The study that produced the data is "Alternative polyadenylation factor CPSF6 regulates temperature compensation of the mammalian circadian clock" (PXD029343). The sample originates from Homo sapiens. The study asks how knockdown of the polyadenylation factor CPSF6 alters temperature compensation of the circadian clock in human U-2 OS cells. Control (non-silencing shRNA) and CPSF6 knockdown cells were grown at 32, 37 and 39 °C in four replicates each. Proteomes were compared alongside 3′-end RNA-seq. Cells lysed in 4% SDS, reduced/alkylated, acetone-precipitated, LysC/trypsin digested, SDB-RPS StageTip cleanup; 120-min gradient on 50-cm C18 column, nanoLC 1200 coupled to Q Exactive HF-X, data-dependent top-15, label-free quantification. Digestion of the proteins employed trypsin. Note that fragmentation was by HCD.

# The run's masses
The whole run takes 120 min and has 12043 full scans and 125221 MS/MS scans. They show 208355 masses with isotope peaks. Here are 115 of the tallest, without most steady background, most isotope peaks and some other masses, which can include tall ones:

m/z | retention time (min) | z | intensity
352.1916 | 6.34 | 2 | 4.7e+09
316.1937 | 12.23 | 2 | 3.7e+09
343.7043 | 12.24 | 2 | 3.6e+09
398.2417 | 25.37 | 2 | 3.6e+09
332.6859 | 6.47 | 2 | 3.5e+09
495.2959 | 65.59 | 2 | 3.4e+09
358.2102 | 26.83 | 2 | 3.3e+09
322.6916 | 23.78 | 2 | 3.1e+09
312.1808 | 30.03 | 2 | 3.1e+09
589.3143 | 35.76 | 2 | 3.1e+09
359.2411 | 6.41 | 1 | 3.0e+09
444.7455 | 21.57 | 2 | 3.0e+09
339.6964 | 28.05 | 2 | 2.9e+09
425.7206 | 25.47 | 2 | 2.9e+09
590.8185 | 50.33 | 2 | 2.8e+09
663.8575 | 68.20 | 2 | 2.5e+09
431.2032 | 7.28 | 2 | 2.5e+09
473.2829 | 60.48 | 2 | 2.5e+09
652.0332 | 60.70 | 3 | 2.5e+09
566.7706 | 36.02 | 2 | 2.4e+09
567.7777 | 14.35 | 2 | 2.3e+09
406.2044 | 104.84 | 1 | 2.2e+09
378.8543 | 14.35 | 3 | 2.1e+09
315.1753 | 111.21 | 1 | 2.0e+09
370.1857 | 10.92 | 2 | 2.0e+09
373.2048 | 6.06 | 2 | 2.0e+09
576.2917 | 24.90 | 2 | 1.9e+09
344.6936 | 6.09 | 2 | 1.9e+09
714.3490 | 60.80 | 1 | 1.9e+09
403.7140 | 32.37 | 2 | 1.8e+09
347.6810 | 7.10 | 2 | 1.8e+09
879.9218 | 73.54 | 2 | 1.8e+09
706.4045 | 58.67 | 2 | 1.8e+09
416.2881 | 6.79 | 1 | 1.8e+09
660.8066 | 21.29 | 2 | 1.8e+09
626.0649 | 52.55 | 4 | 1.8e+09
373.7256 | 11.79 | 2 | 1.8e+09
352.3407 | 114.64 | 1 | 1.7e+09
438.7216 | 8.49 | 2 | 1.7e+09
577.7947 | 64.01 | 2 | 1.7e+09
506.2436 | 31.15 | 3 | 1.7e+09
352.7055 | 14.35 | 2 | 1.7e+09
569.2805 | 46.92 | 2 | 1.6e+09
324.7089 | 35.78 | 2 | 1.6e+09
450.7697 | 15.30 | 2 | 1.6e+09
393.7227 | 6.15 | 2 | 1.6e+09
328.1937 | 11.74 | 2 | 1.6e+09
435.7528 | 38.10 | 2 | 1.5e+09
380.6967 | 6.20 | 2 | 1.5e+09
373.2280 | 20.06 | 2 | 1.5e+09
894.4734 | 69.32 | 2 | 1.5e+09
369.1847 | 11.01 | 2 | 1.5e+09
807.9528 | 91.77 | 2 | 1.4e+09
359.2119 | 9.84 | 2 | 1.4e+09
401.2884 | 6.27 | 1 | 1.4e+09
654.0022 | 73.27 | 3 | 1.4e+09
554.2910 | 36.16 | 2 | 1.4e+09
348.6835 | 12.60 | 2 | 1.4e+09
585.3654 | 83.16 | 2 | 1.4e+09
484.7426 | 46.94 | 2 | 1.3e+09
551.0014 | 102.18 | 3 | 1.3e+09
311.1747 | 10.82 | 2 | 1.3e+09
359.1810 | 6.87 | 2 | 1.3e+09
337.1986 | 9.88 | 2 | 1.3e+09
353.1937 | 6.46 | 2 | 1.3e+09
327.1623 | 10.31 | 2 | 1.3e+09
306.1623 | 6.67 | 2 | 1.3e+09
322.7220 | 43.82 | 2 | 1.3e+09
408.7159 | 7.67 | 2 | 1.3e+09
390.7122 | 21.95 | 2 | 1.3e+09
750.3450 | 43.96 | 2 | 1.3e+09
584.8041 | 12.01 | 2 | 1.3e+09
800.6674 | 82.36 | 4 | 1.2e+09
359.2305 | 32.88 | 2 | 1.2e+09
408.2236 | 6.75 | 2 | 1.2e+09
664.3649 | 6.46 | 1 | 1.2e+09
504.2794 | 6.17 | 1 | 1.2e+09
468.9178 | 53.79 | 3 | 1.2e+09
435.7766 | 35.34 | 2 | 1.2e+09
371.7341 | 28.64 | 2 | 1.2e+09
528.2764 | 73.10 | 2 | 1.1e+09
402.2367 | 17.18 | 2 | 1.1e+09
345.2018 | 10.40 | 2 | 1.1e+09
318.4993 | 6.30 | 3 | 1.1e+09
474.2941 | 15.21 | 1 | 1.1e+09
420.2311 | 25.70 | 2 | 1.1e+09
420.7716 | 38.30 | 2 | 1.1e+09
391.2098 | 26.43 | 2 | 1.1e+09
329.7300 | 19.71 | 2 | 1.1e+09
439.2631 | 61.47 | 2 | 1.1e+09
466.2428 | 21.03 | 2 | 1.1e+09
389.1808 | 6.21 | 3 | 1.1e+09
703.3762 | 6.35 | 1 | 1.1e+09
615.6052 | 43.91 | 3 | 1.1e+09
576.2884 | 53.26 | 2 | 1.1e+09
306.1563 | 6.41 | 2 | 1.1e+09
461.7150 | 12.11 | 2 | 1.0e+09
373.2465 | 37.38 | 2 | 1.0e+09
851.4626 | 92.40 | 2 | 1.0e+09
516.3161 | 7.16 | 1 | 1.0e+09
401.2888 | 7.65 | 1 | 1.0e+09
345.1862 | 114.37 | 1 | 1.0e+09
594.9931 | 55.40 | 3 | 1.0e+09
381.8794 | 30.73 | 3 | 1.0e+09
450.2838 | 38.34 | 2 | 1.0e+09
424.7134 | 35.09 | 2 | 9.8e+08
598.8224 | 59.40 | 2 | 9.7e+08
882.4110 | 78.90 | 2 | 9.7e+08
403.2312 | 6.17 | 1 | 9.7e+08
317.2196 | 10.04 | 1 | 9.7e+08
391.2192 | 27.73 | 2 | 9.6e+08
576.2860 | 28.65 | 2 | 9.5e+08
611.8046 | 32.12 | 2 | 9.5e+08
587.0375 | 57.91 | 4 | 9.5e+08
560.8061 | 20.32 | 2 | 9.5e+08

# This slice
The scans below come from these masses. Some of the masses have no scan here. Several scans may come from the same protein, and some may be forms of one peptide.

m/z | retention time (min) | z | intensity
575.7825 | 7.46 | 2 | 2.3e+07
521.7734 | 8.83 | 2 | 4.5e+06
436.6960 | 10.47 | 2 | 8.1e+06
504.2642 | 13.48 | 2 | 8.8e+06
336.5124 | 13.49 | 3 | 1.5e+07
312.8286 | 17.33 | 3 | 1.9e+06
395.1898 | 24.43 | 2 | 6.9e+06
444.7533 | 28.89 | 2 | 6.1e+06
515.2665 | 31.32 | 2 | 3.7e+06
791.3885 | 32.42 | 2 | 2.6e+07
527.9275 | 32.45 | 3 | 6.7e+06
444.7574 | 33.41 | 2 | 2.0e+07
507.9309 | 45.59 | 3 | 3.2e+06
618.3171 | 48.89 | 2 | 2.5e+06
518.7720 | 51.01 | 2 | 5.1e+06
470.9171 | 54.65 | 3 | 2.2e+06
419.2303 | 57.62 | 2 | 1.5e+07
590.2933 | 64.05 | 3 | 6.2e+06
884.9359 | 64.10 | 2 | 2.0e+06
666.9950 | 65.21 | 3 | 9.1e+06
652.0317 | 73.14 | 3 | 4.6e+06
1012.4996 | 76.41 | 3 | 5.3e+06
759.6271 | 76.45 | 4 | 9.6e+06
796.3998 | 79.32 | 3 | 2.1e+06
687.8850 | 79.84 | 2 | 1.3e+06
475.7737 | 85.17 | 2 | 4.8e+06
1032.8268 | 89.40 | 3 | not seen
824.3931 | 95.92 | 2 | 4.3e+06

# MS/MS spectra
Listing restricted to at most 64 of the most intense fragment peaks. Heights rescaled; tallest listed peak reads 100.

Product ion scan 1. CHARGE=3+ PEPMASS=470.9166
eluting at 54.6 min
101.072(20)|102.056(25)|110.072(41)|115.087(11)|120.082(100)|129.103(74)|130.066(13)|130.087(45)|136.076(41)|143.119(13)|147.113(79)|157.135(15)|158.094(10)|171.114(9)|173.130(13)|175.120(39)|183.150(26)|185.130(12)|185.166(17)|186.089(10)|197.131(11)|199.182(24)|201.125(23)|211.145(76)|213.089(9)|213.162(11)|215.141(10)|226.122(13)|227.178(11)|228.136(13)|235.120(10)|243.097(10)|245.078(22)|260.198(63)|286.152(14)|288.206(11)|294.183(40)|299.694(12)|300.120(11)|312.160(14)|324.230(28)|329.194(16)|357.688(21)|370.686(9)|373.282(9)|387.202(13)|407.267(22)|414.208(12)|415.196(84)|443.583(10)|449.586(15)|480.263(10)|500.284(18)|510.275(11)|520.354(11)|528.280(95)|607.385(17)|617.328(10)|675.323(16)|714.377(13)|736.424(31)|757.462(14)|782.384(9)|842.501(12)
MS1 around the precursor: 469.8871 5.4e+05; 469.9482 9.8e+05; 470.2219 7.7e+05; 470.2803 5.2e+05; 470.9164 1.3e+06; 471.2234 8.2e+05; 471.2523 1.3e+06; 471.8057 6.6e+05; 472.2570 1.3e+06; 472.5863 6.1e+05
Identified fragments:
  147.113 y1
  294.183 y2
  407.267 y3
  520.354 y4
  607.385 y5
  736.424 y6
  286.152 b2
  415.196 b3
  528.280 b4
  675.323 b5
  129.103 y1-H2O
  130.087 y1-NH3
  510.275 b4-H2O
  387.202 a3
  500.284 a4
  449.586 prec-CH4SO 3+
  102.056 immonium E
  120.082 immonium F
Hits:
* REEIM[Oxidation]ESILFK | almost certain, 99%
Source protein: Ataxin-2 (ATXN2, Q99700)

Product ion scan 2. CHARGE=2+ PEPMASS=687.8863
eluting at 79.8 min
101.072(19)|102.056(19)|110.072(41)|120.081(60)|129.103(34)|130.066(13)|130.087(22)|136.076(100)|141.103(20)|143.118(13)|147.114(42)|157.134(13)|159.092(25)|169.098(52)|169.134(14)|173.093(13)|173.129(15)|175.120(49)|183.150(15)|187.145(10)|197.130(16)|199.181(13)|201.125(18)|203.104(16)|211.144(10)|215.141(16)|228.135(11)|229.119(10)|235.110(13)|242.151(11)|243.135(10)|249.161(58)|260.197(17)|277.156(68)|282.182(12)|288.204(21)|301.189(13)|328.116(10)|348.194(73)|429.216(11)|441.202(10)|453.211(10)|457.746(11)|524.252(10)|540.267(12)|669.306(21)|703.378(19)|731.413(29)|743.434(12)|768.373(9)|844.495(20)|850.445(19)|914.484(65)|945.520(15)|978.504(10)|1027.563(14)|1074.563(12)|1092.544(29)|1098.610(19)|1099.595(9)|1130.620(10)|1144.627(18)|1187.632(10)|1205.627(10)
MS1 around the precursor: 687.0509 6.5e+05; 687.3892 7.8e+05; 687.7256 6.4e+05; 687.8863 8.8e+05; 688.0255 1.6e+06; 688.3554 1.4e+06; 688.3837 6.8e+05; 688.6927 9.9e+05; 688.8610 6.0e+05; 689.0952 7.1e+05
Identified fragments:
  147.114 y1
  914.484 y8
  457.746 y8 2+
  1027.563 y9
  1098.610 y10
  277.156 b2
  348.194 b3
  129.103 y1-H2O
  130.087 y1-NH3
  249.161 a2
  282.182 int(ALP)
  328.116 int(PDD)
  441.202 int(LPDD)
  540.267 int(PDDLV)
  102.056 immonium E
  136.076 immonium Y
Hits:
* IYALPDDLVEVK | about even, 60%
* something else | about even, 40%
Source protein: Plastin-1 (PLS1, Q14651), if the peptide is right

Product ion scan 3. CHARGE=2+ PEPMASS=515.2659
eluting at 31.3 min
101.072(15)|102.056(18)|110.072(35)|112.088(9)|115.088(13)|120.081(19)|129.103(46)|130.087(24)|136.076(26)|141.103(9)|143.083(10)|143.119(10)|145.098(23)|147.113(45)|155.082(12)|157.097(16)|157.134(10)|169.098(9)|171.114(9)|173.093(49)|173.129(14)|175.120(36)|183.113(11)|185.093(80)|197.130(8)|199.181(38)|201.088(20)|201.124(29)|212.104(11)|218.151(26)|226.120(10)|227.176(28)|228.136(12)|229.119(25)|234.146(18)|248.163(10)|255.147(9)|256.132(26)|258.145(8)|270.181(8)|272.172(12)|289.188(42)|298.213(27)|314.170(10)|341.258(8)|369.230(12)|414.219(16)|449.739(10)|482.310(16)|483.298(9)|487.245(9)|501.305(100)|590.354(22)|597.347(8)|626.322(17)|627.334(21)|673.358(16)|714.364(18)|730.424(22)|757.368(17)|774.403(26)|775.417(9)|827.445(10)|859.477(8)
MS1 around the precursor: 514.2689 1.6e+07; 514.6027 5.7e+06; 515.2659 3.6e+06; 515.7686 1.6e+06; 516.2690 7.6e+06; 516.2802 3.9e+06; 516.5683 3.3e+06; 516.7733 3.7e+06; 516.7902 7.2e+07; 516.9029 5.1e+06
Identified fragments:
  147.113 y1
  234.146 y2
  501.305 y5
  673.358 y7
  774.403 y8
  185.093 b2
  256.132 b3
  129.103 y1-H2O
  130.087 y1-NH3
  483.298 y5-H2O
  414.219 y9-H2O 2+
  449.739 y10-H2O 2+
  157.097 a2
  228.136 a3
  258.145 int(GLS)
Hits:
* [Acetyl]-AAATGDPGLSK | almost certain, 99%
Source protein: Ubiquitin-like modifier-activating enzyme ATG7 (ATG7, O95352)

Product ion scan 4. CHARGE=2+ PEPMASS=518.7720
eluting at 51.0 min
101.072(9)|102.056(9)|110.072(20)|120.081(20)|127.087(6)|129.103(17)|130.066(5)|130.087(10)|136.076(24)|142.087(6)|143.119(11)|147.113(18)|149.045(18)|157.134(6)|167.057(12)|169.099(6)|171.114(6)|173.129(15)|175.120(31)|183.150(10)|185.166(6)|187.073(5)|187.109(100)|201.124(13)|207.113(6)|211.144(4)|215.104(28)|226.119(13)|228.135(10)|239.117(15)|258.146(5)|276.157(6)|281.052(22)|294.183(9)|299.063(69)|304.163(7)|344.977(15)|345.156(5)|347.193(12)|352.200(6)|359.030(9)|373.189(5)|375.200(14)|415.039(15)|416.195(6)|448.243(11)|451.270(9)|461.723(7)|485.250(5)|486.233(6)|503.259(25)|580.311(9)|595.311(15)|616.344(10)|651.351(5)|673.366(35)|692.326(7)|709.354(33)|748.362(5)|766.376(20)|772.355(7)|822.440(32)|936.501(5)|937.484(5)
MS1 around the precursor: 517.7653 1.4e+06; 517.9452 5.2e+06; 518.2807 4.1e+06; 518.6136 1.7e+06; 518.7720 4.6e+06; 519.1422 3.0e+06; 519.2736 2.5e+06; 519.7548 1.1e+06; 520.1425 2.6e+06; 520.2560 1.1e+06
Identified fragments:
  147.113 y1
  276.157 y2
  347.193 y3
  448.243 y4
  595.311 y5
  709.354 y6
  822.440 y7
  215.104 b2
  129.103 y1-H2O
  130.087 y1-NH3
  258.146 y2-H2O
  692.326 y6-NH3
  187.109 a2
  102.056 immonium E
  120.081 immonium F
Hits:
* DVINFTAEK | almost certain, 99%
Source protein: Molybdopterin synthase catalytic subunit (MOCS2, O96007)
Likely co-fragmented peptide: HTLVEADIGIQAER (3+, m/z 517.94): y1 175.120, b2 239.117, y2 304.163, b3 352.200, y3 375.200, b4 451.270, y4 503.259, b5 580.311, y5 616.344, b6 651.351, y6 673.366, b7 766.376

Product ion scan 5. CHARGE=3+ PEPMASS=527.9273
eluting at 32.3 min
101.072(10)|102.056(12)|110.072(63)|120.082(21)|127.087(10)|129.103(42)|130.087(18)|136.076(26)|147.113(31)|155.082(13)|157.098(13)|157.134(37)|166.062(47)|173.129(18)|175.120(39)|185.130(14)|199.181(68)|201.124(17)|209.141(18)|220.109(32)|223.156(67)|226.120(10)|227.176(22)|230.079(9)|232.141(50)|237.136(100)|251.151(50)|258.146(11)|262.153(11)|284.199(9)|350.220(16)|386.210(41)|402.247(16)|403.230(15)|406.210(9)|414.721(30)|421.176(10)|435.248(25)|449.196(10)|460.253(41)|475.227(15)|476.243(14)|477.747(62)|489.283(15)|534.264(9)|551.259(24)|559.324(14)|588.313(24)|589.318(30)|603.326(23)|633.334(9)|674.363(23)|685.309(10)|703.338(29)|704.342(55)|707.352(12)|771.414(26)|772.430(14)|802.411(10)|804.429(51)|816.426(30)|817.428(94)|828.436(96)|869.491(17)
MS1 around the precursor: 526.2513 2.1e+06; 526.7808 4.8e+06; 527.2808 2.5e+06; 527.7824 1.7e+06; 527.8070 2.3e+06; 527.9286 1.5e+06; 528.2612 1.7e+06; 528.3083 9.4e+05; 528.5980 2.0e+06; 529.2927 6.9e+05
Identified fragments:
  147.113 y1
  403.230 y3
  460.253 y4
  559.324 y5
  802.411 y7
  475.227 y8 2+
  201.124 b2
  534.264 b5
  633.334 b6
  129.103 y1-H2O
  130.087 y1-NH3
  258.146 y2-NH3
  386.210 y3-NH3
  173.129 a2
  101.072 immonium Q
  102.056 immonium E
Hits:
* ISSM[Oxidation]VVM[Oxidation]ENVGQQK | highly likely, 90%
Source protein: ATP-dependent DNA helicase Q1 (RECQL, P46063)

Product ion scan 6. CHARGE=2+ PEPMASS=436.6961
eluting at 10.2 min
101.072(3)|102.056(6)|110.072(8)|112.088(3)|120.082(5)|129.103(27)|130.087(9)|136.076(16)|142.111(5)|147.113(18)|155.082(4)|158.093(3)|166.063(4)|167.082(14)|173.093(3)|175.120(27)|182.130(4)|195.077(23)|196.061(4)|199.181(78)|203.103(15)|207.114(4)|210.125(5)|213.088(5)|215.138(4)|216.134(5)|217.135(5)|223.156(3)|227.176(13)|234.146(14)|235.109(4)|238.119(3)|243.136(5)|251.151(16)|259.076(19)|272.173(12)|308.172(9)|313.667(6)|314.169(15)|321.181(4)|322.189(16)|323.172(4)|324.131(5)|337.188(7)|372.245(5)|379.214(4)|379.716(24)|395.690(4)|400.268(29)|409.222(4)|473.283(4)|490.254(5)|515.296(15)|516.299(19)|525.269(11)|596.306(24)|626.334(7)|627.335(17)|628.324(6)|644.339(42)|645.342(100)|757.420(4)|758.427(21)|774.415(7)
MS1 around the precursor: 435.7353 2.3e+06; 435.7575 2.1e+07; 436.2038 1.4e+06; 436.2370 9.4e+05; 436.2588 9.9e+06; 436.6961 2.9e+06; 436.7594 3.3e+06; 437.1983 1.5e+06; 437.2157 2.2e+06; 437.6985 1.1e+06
Identified fragments:
  147.113 y1
  234.146 y2
  525.269 y5
  596.306 y6
  129.103 y1-H2O
  130.087 y1-NH3
  216.134 y2-H2O
  213.088 b2-CH4SO
  259.076 b2-H2O
  102.056 a1
  120.082 immonium F
Hits:
* EM[Oxidation]ASGFSK | highly likely, 90%
Source protein: Membrane-bound acylglycerophosphatidylinositol O-acyltransferase MBOAT7 (MBOAT7, Q96N66)

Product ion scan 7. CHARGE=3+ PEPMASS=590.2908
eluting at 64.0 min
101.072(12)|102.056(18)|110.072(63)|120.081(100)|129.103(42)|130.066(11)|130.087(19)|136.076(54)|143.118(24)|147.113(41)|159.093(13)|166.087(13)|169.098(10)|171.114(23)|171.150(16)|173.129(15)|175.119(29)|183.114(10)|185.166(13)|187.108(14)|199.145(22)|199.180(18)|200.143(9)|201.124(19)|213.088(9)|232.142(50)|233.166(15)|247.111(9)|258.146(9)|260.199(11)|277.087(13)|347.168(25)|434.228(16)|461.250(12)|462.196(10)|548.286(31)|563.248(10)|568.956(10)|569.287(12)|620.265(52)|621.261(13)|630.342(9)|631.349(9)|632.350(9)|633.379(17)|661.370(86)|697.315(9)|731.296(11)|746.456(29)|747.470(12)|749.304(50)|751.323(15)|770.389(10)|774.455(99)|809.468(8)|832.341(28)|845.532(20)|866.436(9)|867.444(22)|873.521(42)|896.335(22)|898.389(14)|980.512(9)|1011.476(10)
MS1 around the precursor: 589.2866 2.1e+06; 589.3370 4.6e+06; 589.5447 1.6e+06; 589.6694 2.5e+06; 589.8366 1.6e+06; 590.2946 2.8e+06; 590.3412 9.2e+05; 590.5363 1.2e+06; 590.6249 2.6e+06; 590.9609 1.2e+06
Identified fragments:
  175.119 y1
  232.142 y2
  347.168 y3
  462.196 y4
  563.248 y5
  620.265 y6
  749.304 y7
  548.286 b4
  661.370 b5
  774.455 b6
  873.521 b7
  731.296 y7-H2O
  832.341 y8-CH4SO
  746.456 a6
  845.532 a7
  568.956 prec-CH4SO 3+
  102.056 immonium E
  136.076 immonium Y
  569.287 prec-CH4SO 3+ 13C
Hits:
* RDYLLLVM[Oxidation]EGTDDGR | almost certain, 99%
Source protein: Adipocyte plasma membrane-associated protein (APMAP, Q9HDC9)

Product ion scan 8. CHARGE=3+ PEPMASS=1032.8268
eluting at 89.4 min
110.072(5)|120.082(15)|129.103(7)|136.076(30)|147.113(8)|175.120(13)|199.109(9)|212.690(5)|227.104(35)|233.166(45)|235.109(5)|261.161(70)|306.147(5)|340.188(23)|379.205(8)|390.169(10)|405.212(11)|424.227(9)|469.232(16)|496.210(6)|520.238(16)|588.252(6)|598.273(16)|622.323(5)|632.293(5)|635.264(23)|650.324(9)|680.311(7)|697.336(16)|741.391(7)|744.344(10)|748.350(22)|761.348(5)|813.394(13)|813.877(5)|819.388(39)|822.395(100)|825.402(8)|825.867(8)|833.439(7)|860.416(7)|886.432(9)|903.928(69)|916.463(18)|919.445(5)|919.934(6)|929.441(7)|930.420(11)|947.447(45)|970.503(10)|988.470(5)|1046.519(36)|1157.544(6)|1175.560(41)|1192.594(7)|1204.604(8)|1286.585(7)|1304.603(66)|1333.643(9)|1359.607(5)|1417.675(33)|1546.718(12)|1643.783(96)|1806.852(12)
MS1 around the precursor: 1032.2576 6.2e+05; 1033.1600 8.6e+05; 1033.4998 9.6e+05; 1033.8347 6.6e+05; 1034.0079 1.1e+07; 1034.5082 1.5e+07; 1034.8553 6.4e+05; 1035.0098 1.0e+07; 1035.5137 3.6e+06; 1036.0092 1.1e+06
Identified fragments:
  147.113 y1
  741.391 y7
  970.503 y9
  1204.604 y11
  1333.643 y12
  235.109 b2
  306.147 b3
  588.252 b11 2+
  1359.607 b13
  680.311 b13 2+
  744.344 b14 2+
  825.867 b15 2+
  129.103 y1-H2O
  860.416 y15-H2O 2+
  110.072 immonium H
  120.082 immonium F
  136.076 immonium Y
Hits:
* AYAANSHQGQM[Oxidation]LAQYIESFTQGSIEAHK | highly likely, 90%
Source protein: Dipeptidyl peptidase 3 (DPP3, Q9NY33)

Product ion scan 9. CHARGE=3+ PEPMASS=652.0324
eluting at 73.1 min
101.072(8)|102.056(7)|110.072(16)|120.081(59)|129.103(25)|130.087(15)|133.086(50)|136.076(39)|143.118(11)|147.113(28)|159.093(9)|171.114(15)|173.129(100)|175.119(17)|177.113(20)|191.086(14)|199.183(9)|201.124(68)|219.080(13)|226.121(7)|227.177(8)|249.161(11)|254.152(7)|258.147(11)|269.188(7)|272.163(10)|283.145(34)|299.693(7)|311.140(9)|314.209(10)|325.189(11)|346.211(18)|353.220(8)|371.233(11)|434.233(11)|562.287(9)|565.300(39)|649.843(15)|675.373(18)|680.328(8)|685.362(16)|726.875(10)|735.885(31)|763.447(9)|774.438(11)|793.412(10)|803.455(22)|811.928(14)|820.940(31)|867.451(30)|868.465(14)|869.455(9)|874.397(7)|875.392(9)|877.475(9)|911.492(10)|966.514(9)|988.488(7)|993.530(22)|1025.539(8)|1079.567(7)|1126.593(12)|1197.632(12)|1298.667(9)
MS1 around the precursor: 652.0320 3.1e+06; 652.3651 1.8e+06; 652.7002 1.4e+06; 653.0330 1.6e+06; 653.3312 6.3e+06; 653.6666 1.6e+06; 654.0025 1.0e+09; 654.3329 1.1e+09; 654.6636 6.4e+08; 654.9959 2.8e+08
Identified fragments:
  147.113 y1
  346.211 y3
  562.287 y5
  675.373 y6
  774.438 y7
  911.492 y8
  1025.539 y9
  1126.593 y10
  1197.632 y11
  1298.667 y12
  649.843 y12 2+
  685.362 y13 2+
  735.885 y14 2+
  820.940 y16 2+
  877.475 y17 2+
  201.124 b2
  314.209 b3
  371.233 b4
  129.103 y1-H2O
  130.087 y1-NH3
  258.147 y2-NH3
  726.875 y14-H2O 2+
  811.928 y16-H2O 2+
  868.465 y17-H2O 2+
  353.220 b4-H2O
  173.129 a2
  143.118 int(IG-CO)
  171.114 int(IG)
  199.183 int(LI-CO)
  227.177 int(LI)
  254.152 int(GLT-H2O)
  272.163 int(GLT)
  101.072 immonium Q
  110.072 immonium H
Hits:
* SLIGLTATATNHVLTDAQK | almost certain, 99%
Source protein: ATP-dependent DNA helicase Q1 (RECQL, P46063)

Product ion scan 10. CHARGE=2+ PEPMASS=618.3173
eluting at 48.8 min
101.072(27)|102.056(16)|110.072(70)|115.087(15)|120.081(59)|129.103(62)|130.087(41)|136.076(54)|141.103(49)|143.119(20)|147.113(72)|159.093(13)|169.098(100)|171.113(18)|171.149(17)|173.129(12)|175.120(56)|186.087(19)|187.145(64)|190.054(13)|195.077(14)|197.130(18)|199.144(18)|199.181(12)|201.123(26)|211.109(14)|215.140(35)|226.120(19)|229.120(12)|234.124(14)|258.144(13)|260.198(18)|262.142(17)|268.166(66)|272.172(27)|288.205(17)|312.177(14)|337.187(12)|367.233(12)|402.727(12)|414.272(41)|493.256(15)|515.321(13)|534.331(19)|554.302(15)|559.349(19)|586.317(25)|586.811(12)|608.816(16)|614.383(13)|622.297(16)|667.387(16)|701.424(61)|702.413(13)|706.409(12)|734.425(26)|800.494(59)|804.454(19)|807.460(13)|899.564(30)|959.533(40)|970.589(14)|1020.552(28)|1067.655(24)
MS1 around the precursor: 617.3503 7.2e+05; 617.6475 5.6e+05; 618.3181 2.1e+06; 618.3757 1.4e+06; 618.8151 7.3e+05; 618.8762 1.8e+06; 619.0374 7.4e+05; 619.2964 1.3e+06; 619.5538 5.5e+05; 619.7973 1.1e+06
Identified fragments:
  175.120 y1
  312.177 y2
  554.302 y4
  667.387 y5
  804.454 y6
  402.727 y6 2+
  190.054 b1
  586.317 prec-CH4SO 2+
  102.056 immonium E
  110.072 immonium H
Hits:
* [Acetyl]-M[Oxidation]ELHILEHR | highly likely, 90%
Source protein: Cytosolic arginine sensor for mTORC1 subunit 2 (CASTOR2, A6NHX0) (or a close relative)

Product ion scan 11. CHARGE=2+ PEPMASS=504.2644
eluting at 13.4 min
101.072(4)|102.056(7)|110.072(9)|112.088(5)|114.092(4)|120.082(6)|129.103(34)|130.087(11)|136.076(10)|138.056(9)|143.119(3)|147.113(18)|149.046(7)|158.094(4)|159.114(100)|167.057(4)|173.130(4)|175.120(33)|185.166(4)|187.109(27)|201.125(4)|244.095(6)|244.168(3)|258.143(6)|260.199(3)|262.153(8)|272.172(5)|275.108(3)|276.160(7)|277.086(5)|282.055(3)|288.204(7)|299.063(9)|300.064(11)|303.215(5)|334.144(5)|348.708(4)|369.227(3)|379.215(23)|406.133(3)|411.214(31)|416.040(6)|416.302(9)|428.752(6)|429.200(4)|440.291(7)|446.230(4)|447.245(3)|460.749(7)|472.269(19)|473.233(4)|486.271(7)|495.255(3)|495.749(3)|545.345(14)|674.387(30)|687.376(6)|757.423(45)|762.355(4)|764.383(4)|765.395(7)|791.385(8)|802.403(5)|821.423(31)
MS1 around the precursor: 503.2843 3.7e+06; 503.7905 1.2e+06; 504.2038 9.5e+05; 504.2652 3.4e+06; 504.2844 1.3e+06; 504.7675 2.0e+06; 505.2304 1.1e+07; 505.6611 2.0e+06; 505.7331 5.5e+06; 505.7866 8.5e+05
Identified fragments:
  175.120 y1
  303.215 y2
  416.302 y3
  545.345 y4
  674.387 y5
  821.423 y6
  411.214 y6 2+
  460.749 y7 2+
  187.109 b2
  334.144 b3
  158.094 y1-NH3
  757.423 y6-CH4SO
  379.215 y6-CH4SO 2+
  428.752 y7-CH4SO 2+
  159.114 a2
  472.269 prec-CH4SO 2+
  495.255 prec-H2O 2+
  495.749 prec-NH3 2+
  277.086 int(M[Oxidation]E)
  406.133 int(M[Oxidation]EE)
  102.056 immonium E
  112.088 immonium R-NH3
Hits:
* SVM[Oxidation]EELKR | almost certain, 99%
Source protein: Protein mago nashi homolog 2 (MAGOHB, Q96A72) (or a close relative)

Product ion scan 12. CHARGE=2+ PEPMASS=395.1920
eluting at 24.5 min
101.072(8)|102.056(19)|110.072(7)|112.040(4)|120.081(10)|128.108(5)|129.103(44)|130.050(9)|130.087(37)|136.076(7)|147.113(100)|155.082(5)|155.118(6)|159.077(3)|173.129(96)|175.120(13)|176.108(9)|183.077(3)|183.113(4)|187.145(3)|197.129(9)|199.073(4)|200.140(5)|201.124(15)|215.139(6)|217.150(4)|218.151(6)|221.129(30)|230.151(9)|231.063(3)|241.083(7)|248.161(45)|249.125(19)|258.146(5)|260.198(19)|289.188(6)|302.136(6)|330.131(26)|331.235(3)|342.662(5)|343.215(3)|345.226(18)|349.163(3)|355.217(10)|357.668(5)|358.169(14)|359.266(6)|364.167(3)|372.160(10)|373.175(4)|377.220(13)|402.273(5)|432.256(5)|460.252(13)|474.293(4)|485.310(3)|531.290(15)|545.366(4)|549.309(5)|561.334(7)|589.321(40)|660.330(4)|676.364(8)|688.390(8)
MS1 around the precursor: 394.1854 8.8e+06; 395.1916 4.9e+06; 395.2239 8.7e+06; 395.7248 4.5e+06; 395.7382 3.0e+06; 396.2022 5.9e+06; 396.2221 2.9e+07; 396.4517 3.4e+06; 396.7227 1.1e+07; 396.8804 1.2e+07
Identified fragments:
  175.120 y1
  345.226 y3
  460.252 y4
  531.290 y5
  660.330 y6
  130.050 b1
  330.131 b3
  241.083 b2-H2O
  102.056 a1
  302.136 a3
Hits:
* [Acetyl]-SEADGLR | almost certain, 99%
Source protein: Adipocyte plasma membrane-associated protein (APMAP, Q9HDC9)

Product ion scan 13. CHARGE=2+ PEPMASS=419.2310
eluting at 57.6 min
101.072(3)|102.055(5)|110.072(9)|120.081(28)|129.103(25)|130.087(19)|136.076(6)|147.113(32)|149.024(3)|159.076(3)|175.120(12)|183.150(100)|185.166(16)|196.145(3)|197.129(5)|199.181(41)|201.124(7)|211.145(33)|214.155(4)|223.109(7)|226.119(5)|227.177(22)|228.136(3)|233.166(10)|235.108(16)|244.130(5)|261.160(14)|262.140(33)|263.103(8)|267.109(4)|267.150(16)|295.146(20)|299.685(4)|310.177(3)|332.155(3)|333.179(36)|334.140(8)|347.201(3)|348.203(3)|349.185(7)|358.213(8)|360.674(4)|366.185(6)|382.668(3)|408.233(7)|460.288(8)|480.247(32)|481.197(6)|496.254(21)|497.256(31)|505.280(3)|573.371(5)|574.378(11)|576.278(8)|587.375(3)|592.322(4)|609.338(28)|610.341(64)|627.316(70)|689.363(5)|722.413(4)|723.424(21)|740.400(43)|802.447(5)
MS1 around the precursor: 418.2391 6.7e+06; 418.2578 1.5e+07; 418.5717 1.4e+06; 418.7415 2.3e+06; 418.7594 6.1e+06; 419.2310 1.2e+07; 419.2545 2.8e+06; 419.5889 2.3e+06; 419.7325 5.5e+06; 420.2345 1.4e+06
Identified fragments: none made
Hits: no confident match

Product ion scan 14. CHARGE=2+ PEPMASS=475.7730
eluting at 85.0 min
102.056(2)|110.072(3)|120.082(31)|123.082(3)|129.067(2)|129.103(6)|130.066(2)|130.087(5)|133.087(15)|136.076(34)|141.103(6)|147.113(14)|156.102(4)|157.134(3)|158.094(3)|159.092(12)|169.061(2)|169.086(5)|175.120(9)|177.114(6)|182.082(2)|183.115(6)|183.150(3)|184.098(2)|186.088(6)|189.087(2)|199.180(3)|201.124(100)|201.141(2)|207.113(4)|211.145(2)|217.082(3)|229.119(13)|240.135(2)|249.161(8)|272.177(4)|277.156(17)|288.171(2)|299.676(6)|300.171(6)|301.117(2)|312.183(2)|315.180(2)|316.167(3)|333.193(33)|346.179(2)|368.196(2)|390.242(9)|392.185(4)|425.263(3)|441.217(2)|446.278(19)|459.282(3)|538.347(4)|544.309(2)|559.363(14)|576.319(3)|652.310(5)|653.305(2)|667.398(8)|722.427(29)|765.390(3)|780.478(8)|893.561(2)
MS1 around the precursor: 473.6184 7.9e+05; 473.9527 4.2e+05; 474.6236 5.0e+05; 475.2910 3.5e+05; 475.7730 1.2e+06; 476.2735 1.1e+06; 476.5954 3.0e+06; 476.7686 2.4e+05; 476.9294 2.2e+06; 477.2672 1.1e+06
Identified fragments:
  147.113 y1
  333.193 y2
  446.278 y3
  559.363 y4
  722.427 y5
  229.119 b2
  392.185 b3
  129.103 y1-H2O
  130.087 y1-NH3
  316.167 y2-NH3
  201.124 a2
  249.161 int(LY-CO)
  272.177 int(LW-CO)
  277.156 int(LY)
  300.171 int(LW)
  390.242 int(LYI)
  576.319 int(YILW)
  136.076 immonium Y
  159.092 immonium W
Hits:
* DLYILWK | almost certain, 99%
Source protein: Dipeptidyl peptidase 3 (DPP3, Q9NY33)
Likely co-fragmented peptide: FSEGNILELLHR (3+, m/z 476.60): y1 175.120, y3 425.263, y4 538.347, y6 780.478, y7 893.561

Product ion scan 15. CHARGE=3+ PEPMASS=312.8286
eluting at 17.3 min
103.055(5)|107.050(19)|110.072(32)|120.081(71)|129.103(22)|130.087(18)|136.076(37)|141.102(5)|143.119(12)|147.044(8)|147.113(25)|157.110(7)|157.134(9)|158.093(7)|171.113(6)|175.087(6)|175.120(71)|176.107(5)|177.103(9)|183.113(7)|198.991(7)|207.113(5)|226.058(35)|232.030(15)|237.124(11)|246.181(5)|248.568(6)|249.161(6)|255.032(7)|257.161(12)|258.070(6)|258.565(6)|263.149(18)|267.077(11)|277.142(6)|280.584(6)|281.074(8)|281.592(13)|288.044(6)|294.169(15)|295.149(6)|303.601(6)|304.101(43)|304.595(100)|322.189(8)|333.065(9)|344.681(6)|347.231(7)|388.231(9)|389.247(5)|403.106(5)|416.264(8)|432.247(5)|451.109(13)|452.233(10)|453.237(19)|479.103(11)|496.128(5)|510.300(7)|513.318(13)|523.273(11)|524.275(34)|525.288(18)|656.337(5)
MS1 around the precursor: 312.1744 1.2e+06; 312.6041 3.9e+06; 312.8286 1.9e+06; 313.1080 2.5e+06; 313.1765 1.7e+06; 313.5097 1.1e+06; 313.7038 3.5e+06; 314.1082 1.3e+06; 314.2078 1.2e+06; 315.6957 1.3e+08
Identified fragments:
  175.120 y1
  388.231 y3
  525.288 y4
  263.149 y4 2+
  344.681 y5 2+
  157.110 y1-H2O
  158.093 y1-NH3
  257.161 y2-NH3
  110.072 immonium H
  120.081 immonium F
  136.076 immonium Y
Hits:
* FTYHNVR | highly likely, 95%
Source protein: Protein phosphatase Slingshot homolog 3 (SSH3, Q8TE77)

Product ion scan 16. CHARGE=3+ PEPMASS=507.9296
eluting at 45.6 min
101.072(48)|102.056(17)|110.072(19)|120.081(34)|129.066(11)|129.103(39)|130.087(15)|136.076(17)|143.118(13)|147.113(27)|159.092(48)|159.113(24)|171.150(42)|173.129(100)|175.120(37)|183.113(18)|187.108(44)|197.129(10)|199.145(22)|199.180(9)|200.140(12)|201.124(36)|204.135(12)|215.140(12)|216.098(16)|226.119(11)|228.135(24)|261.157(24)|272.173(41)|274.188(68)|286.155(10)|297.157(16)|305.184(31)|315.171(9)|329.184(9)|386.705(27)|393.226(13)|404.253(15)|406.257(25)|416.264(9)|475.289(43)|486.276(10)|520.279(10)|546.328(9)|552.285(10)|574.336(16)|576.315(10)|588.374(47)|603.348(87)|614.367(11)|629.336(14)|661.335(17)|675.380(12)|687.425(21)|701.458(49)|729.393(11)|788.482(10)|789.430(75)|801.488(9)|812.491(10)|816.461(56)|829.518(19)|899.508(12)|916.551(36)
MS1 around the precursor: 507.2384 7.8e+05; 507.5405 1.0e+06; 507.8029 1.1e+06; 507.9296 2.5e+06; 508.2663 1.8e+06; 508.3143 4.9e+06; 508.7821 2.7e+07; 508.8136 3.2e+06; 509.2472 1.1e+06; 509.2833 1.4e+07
Identified fragments:
  175.120 y1
  274.188 y2
  486.276 y4
  614.367 y5
  729.393 y6
  899.508 y8
  552.285 y10 2+
  661.335 y12 2+
  201.124 b2
  520.279 y10-CH4SO 2+
  629.336 y12-CH4SO 2+
  183.113 b2-H2O
  173.129 a2
  120.081 immonium F
Hits:
* TVAFGM[Oxidation]GIDKPDVR | almost certain, 99%
Source protein: ATP-dependent DNA helicase Q1 (RECQL, P46063)

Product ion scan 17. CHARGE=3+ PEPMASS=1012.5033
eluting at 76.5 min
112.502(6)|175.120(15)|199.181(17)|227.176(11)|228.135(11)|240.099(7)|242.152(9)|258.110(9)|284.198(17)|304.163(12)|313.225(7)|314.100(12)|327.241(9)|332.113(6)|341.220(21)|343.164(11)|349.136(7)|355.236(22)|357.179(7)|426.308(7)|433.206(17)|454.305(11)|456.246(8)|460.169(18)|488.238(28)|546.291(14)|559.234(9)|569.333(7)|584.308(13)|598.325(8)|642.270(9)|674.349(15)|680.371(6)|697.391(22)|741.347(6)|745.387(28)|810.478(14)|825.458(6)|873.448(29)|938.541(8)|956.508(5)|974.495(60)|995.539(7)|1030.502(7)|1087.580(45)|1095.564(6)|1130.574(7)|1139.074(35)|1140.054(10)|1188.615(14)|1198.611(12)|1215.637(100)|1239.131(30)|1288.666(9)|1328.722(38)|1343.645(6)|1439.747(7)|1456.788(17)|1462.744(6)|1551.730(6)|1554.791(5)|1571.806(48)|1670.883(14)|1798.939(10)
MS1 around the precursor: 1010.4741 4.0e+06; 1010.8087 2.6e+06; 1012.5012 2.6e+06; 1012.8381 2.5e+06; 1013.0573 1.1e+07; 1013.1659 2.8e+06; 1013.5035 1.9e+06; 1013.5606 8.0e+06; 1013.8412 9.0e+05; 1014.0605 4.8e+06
Identified fragments:
  488.238 y4
  1343.645 y12
  1551.730 y14
  1095.564 y20 2+
  1139.074 y21 2+
  1188.615 y22 2+
  1239.131 y23 2+
  1288.666 y24 2+
  332.113 b3
  460.169 b4
  559.234 b5
  357.179 y6-NH3 2+
  1030.502 y19-NH3 2+
  1130.574 y21-NH3 2+
  314.100 b3-H2O
  642.270 b6-H2O
  741.347 b7-H2O
Hits:
* DSEQVTVSLQNLGIHAGAYHANLEPEDK | highly likely, 90%
Source protein: ATP-dependent DNA helicase Q1 (RECQL, P46063)
Likely co-fragmented peptide: IIGAVDQIQLTQAQLEER (2+, m/z 1013.06): y1 175.120, b2 227.176, b3 284.198, y2 304.163, b4 355.236, y3 433.206, b5 454.305, y4 546.291, b6 569.333, y5 674.349, b7 697.391, y6 745.387, b8 810.478, y7 873.448, b9 938.541, y8 974.495, y9 1087.580, y10 1215.637, y11 1328.722, y12 1456.788, y13 1571.806, y14 1670.883, y16 1798.939

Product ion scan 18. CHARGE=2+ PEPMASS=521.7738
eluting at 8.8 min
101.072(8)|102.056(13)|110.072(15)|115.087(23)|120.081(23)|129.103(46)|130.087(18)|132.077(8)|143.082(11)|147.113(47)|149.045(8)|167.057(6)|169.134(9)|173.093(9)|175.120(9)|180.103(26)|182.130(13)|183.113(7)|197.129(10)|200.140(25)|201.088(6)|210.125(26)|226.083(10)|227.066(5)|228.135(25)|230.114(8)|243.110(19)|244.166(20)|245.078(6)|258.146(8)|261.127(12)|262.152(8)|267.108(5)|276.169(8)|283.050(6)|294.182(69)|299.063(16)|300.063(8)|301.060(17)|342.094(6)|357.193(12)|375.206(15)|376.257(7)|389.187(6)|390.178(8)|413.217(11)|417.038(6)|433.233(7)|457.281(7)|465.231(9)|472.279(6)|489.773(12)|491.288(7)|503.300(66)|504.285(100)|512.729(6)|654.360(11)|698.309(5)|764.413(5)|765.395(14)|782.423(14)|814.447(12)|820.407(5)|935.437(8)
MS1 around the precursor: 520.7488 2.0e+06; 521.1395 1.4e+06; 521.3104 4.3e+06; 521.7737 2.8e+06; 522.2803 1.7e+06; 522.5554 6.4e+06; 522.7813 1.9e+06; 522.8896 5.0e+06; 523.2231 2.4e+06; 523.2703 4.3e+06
Identified fragments:
  147.113 y1
  413.217 y3
  654.360 y5
  782.423 y6
  465.231 y7 2+
  261.127 b2
  389.187 b3
  129.103 y1-H2O
  130.087 y1-NH3
  258.146 y2-H2O
  764.413 y6-H2O
  765.395 y6-NH3
  433.233 y7-CH4SO 2+
  197.129 b2-CH4SO
  489.773 prec-CH4SO 2+
  101.072 immonium Q
  102.056 immonium E
  110.072 immonium H
Hits:
* LM[Oxidation]QLQHEK | almost certain, 99%
Source protein: Coiled-coil domain-containing protein 6 (CCDC6, Q16204)

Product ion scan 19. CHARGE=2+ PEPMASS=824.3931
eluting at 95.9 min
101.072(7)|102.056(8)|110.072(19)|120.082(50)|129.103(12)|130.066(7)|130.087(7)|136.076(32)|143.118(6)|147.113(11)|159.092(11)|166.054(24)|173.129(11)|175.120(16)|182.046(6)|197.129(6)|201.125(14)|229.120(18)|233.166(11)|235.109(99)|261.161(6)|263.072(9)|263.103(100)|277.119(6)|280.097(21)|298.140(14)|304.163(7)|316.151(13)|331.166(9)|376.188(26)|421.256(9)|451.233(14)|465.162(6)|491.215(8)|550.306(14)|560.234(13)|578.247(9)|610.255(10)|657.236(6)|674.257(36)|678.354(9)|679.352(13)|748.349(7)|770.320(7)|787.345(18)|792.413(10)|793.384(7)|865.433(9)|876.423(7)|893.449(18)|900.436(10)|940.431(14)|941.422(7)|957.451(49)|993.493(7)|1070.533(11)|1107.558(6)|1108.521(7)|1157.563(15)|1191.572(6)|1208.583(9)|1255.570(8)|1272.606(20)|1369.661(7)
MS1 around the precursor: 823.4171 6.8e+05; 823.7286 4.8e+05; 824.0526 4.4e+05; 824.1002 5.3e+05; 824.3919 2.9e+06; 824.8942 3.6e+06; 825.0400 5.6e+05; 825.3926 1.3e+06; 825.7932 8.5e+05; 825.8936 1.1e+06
Identified fragments:
  166.054 y1
  280.097 y2
  674.257 y5
  787.345 y6
  900.436 y7
  957.451 y8
  1070.533 y9
  1157.563 y10
  1272.606 y11
  263.103 b2
  376.188 b3
  491.215 b4
  578.247 b5
  748.349 b7
  263.072 y2-NH3
  657.236 y5-NH3
  770.320 y6-NH3
  893.449 y8-CH4SO
  940.431 y8-NH3
  1255.570 y11-NH3
  560.234 b5-H2O
  235.109 a2
  173.129 int(SL-CO)
  201.125 int(SL)
  229.120 int(ID)
  233.166 int(FI-CO)
  261.161 int(FI)
  298.140 int(IDS-H2O)
  316.151 int(IDS)
  421.256 int(GLLH)
  101.072 immonium Q
  102.056 immonium E
  110.072 immonium H
  120.082 immonium F
Hits:
* DFIDSLGLLHEQNM[Oxidation] | almost certain, 99%
Source protein: Eukaryotic translation initiation factor 3 subunit M (EIF3M, Q7L2H7)

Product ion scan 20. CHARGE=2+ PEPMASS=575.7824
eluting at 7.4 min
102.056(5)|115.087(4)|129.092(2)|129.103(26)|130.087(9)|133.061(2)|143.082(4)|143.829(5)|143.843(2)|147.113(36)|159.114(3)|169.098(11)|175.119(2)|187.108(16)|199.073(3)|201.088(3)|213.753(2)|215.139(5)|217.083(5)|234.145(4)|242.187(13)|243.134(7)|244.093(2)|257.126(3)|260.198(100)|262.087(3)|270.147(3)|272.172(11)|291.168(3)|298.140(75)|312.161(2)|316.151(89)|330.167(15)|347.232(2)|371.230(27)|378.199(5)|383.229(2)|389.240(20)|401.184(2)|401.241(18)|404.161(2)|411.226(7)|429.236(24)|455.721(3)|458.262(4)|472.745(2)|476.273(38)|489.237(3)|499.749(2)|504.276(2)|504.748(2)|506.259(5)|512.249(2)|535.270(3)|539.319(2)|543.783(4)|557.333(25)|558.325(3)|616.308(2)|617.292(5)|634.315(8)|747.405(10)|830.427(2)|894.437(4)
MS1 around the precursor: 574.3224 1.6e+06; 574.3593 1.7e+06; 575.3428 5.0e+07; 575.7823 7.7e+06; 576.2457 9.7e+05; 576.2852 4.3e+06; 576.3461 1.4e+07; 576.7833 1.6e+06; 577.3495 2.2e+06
Identified fragments:
  147.113 y1
  234.145 y2
  291.168 y3
  378.199 y4
  506.259 y5
  634.315 y6
  747.405 y7
  894.437 y8
  504.748 y9 2+
  143.082 b2
  257.126 b3
  404.161 b4
  129.103 y1-H2O
  130.087 y1-NH3
  489.237 y5-NH3
  616.308 y6-H2O
  617.292 y6-NH3
  472.745 y9-CH4SO 2+
  115.087 a2
  543.783 prec-CH4SO 2+
Hits:
* AANM[Oxidation]LQQSGSK | almost certain, 99%
Source protein: ATP-dependent DNA helicase Q1 (RECQL, P46063)

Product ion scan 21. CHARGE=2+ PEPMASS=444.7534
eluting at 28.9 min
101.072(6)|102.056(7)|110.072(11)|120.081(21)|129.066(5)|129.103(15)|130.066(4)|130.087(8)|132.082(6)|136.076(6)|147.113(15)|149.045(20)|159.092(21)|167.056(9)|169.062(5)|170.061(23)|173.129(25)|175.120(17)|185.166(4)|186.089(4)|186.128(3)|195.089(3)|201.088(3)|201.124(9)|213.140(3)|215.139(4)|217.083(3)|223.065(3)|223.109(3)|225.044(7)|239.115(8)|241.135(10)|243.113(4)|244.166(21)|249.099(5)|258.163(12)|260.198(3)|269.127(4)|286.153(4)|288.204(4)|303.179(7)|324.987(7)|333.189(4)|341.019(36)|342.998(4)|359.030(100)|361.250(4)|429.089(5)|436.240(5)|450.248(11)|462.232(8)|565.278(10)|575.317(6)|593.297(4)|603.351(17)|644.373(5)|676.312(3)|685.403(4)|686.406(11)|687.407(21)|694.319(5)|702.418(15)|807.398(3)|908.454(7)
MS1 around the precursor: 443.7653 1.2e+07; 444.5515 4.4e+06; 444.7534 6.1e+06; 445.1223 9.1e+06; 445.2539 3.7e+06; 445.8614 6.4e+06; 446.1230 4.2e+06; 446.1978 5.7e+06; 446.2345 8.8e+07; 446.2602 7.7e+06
Identified fragments:
  147.113 y1
  260.198 y2
  361.250 y3
  603.351 y5
  702.418 y6
  286.153 b2
  129.103 y1-H2O
  130.087 y1-NH3
  258.163 a2
  436.240 prec-NH3 2+
  101.072 immonium Q
  159.092 immonium W
Hits:
* WVNQTLK | almost certain, 99%
Source protein: Plastin-1 (PLS1, Q14651)

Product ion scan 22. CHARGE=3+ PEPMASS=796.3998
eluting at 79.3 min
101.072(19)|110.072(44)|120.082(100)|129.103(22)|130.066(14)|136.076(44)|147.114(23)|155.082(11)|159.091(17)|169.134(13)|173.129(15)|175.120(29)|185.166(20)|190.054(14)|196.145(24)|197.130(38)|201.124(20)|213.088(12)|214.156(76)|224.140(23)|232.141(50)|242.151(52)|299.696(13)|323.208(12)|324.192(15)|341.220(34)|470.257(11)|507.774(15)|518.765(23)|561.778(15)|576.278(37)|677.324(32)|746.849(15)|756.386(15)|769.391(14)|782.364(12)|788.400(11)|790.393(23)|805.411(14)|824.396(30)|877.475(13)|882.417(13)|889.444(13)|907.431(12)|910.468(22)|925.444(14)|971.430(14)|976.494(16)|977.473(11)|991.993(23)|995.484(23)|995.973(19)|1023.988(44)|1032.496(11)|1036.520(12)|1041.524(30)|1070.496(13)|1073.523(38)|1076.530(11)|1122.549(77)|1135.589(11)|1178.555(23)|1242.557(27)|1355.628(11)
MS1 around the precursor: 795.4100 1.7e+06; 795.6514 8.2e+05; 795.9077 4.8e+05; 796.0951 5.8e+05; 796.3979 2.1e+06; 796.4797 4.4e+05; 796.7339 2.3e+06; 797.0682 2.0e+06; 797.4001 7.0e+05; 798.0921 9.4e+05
Identified fragments:
  175.120 y1
  232.141 y2
  576.278 y6
  677.324 y7
  824.396 y8
  971.430 y9
  1070.496 y10
  1242.557 y12
  1355.628 y13
  746.849 y14 2+
  782.364 y15 2+
  882.417 y17 2+
  995.484 y19 2+
  1023.988 y20 2+
  1073.523 y21 2+
  242.151 b2
  341.220 b3
  907.431 y9-CH4SO
  1178.555 y12-CH4SO
  991.993 y20-CH4SO 2+
  1041.524 y21-CH4SO 2+
  224.140 b2-H2O
  323.208 b3-H2O
  324.192 b3-NH3
  877.475 b9-H2O
  507.774 b10-H2O 2+
  976.494 b19-H2O 2+
  101.072 a1
  214.156 a2
  790.393 prec-H2O 3+
  155.082 int(GP)
  173.129 int(SI-CO)
  201.124 int(SI)
  110.072 immonium H
  120.082 immonium F
Hits:
* QLVGPESIAHIGDVM[Oxidation]FTGTADGR | almost certain, 99%
Source protein: Adipocyte plasma membrane-associated protein (APMAP, Q9HDC9)

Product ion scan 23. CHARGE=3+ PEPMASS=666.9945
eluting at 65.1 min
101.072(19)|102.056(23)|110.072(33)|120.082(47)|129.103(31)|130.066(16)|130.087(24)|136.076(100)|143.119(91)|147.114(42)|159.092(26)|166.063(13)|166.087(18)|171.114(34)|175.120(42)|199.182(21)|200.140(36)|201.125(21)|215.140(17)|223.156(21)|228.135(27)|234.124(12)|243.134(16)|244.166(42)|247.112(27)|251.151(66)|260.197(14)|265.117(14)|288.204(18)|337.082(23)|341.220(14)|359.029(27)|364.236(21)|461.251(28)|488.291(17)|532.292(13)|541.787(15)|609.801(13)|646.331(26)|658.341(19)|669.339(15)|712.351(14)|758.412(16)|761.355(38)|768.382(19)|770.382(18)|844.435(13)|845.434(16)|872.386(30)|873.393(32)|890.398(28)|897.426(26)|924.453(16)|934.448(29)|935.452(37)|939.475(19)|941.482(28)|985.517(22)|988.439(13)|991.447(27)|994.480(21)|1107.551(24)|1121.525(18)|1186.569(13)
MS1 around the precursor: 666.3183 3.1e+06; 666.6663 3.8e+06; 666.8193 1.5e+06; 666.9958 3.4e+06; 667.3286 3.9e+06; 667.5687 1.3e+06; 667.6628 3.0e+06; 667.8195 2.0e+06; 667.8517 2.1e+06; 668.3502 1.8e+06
Identified fragments:
  175.120 y1
  461.251 y4
  532.292 y5
  646.331 y6
  761.355 y7
  890.398 y8
  991.447 y9
  247.112 b2
  758.412 b7
  872.386 y8-H2O
  101.072 immonium Q
  102.056 immonium E
  136.076 immonium Y
  873.393 y8-H2O 13C
Hits:
* VM[Oxidation]VELLGSYTEDNASQAR | highly likely, 90%
Source protein: Eukaryotic translation initiation factor 3 subunit M (EIF3M, Q7L2H7)

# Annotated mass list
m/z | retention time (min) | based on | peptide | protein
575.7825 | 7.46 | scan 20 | AANM[Oxidation]LQQSGSK | RECQL
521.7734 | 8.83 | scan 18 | LM[Oxidation]QLQHEK | CCDC6
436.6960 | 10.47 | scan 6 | EM[Oxidation]ASGFSK | MBOAT7
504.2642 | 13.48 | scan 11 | SVM[Oxidation]EELKR | MAGOHB (or a close relative)
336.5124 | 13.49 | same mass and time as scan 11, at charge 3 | SVM[Oxidation]EELKR | MAGOHB (or a close relative)
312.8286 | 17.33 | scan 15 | FTYHNVR | SSH3
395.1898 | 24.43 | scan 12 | [Acetyl]-SEADGLR | APMAP
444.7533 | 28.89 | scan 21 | WVNQTLK | PLS1
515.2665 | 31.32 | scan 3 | [Acetyl]-AAATGDPGLSK | ATG7
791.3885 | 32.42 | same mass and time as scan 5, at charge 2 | ISSM[Oxidation]VVM[Oxidation]ENVGQQK | RECQL
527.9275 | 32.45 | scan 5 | ISSM[Oxidation]VVM[Oxidation]ENVGQQK | RECQL
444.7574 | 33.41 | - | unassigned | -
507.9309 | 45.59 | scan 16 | TVAFGM[Oxidation]GIDKPDVR | RECQL
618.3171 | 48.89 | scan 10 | [Acetyl]-M[Oxidation]ELHILEHR | CASTOR2 (or a close relative)
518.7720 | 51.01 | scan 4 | DVINFTAEK | MOCS2
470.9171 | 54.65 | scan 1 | REEIM[Oxidation]ESILFK | ATXN2
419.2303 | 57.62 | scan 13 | unassigned | -
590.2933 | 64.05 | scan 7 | RDYLLLVM[Oxidation]EGTDDGR | APMAP
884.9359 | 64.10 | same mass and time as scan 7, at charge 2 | RDYLLLVM[Oxidation]EGTDDGR | APMAP
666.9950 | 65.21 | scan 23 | VM[Oxidation]VELLGSYTEDNASQAR | EIF3M
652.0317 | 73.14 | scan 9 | SLIGLTATATNHVLTDAQK | RECQL
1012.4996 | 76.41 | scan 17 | DSEQVTVSLQNLGIHAGAYHANLEPEDK | RECQL
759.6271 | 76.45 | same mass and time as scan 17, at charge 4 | DSEQVTVSLQNLGIHAGAYHANLEPEDK | RECQL
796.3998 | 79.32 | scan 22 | QLVGPESIAHIGDVM[Oxidation]FTGTADGR | APMAP
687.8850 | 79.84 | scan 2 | IYALPDDLVEVK (uncertain) | PLS1, if the peptide is right
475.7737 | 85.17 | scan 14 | DLYILWK | DPP3
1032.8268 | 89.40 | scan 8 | AYAANSHQGQM[Oxidation]LAQYIESFTQGSIEAHK | DPP3
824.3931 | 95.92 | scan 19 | DFIDSLGLLHEQNM[Oxidation] | EIF3M

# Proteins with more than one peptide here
- Scans 5, 9, 16, 17 and 20: 5 peptides of ATP-dependent DNA helicase Q1 (RECQL, P46063). These scans cover residues 249-267, 326-353, 371-384, 426-439 and 627-637 of its 649 residues.
- Scans 7, 12 and 22: 3 peptides of Adipocyte plasma membrane-associated protein (APMAP, Q9HDC9). These scans cover residues 2-8, 98-120 and 224-238 of its 416 residues.
- Scans 8 and 14: 2 peptides of Dipeptidyl peptidase 3 (DPP3, Q9NY33). These scans cover residues 267-294 and 433-439 of its 737 residues.
- Scans 19 and 23: 2 peptides of Eukaryotic translation initiation factor 3 subunit M (EIF3M, Q7L2H7). These scans cover residues 184-201 and 261-274 of its 374 residues.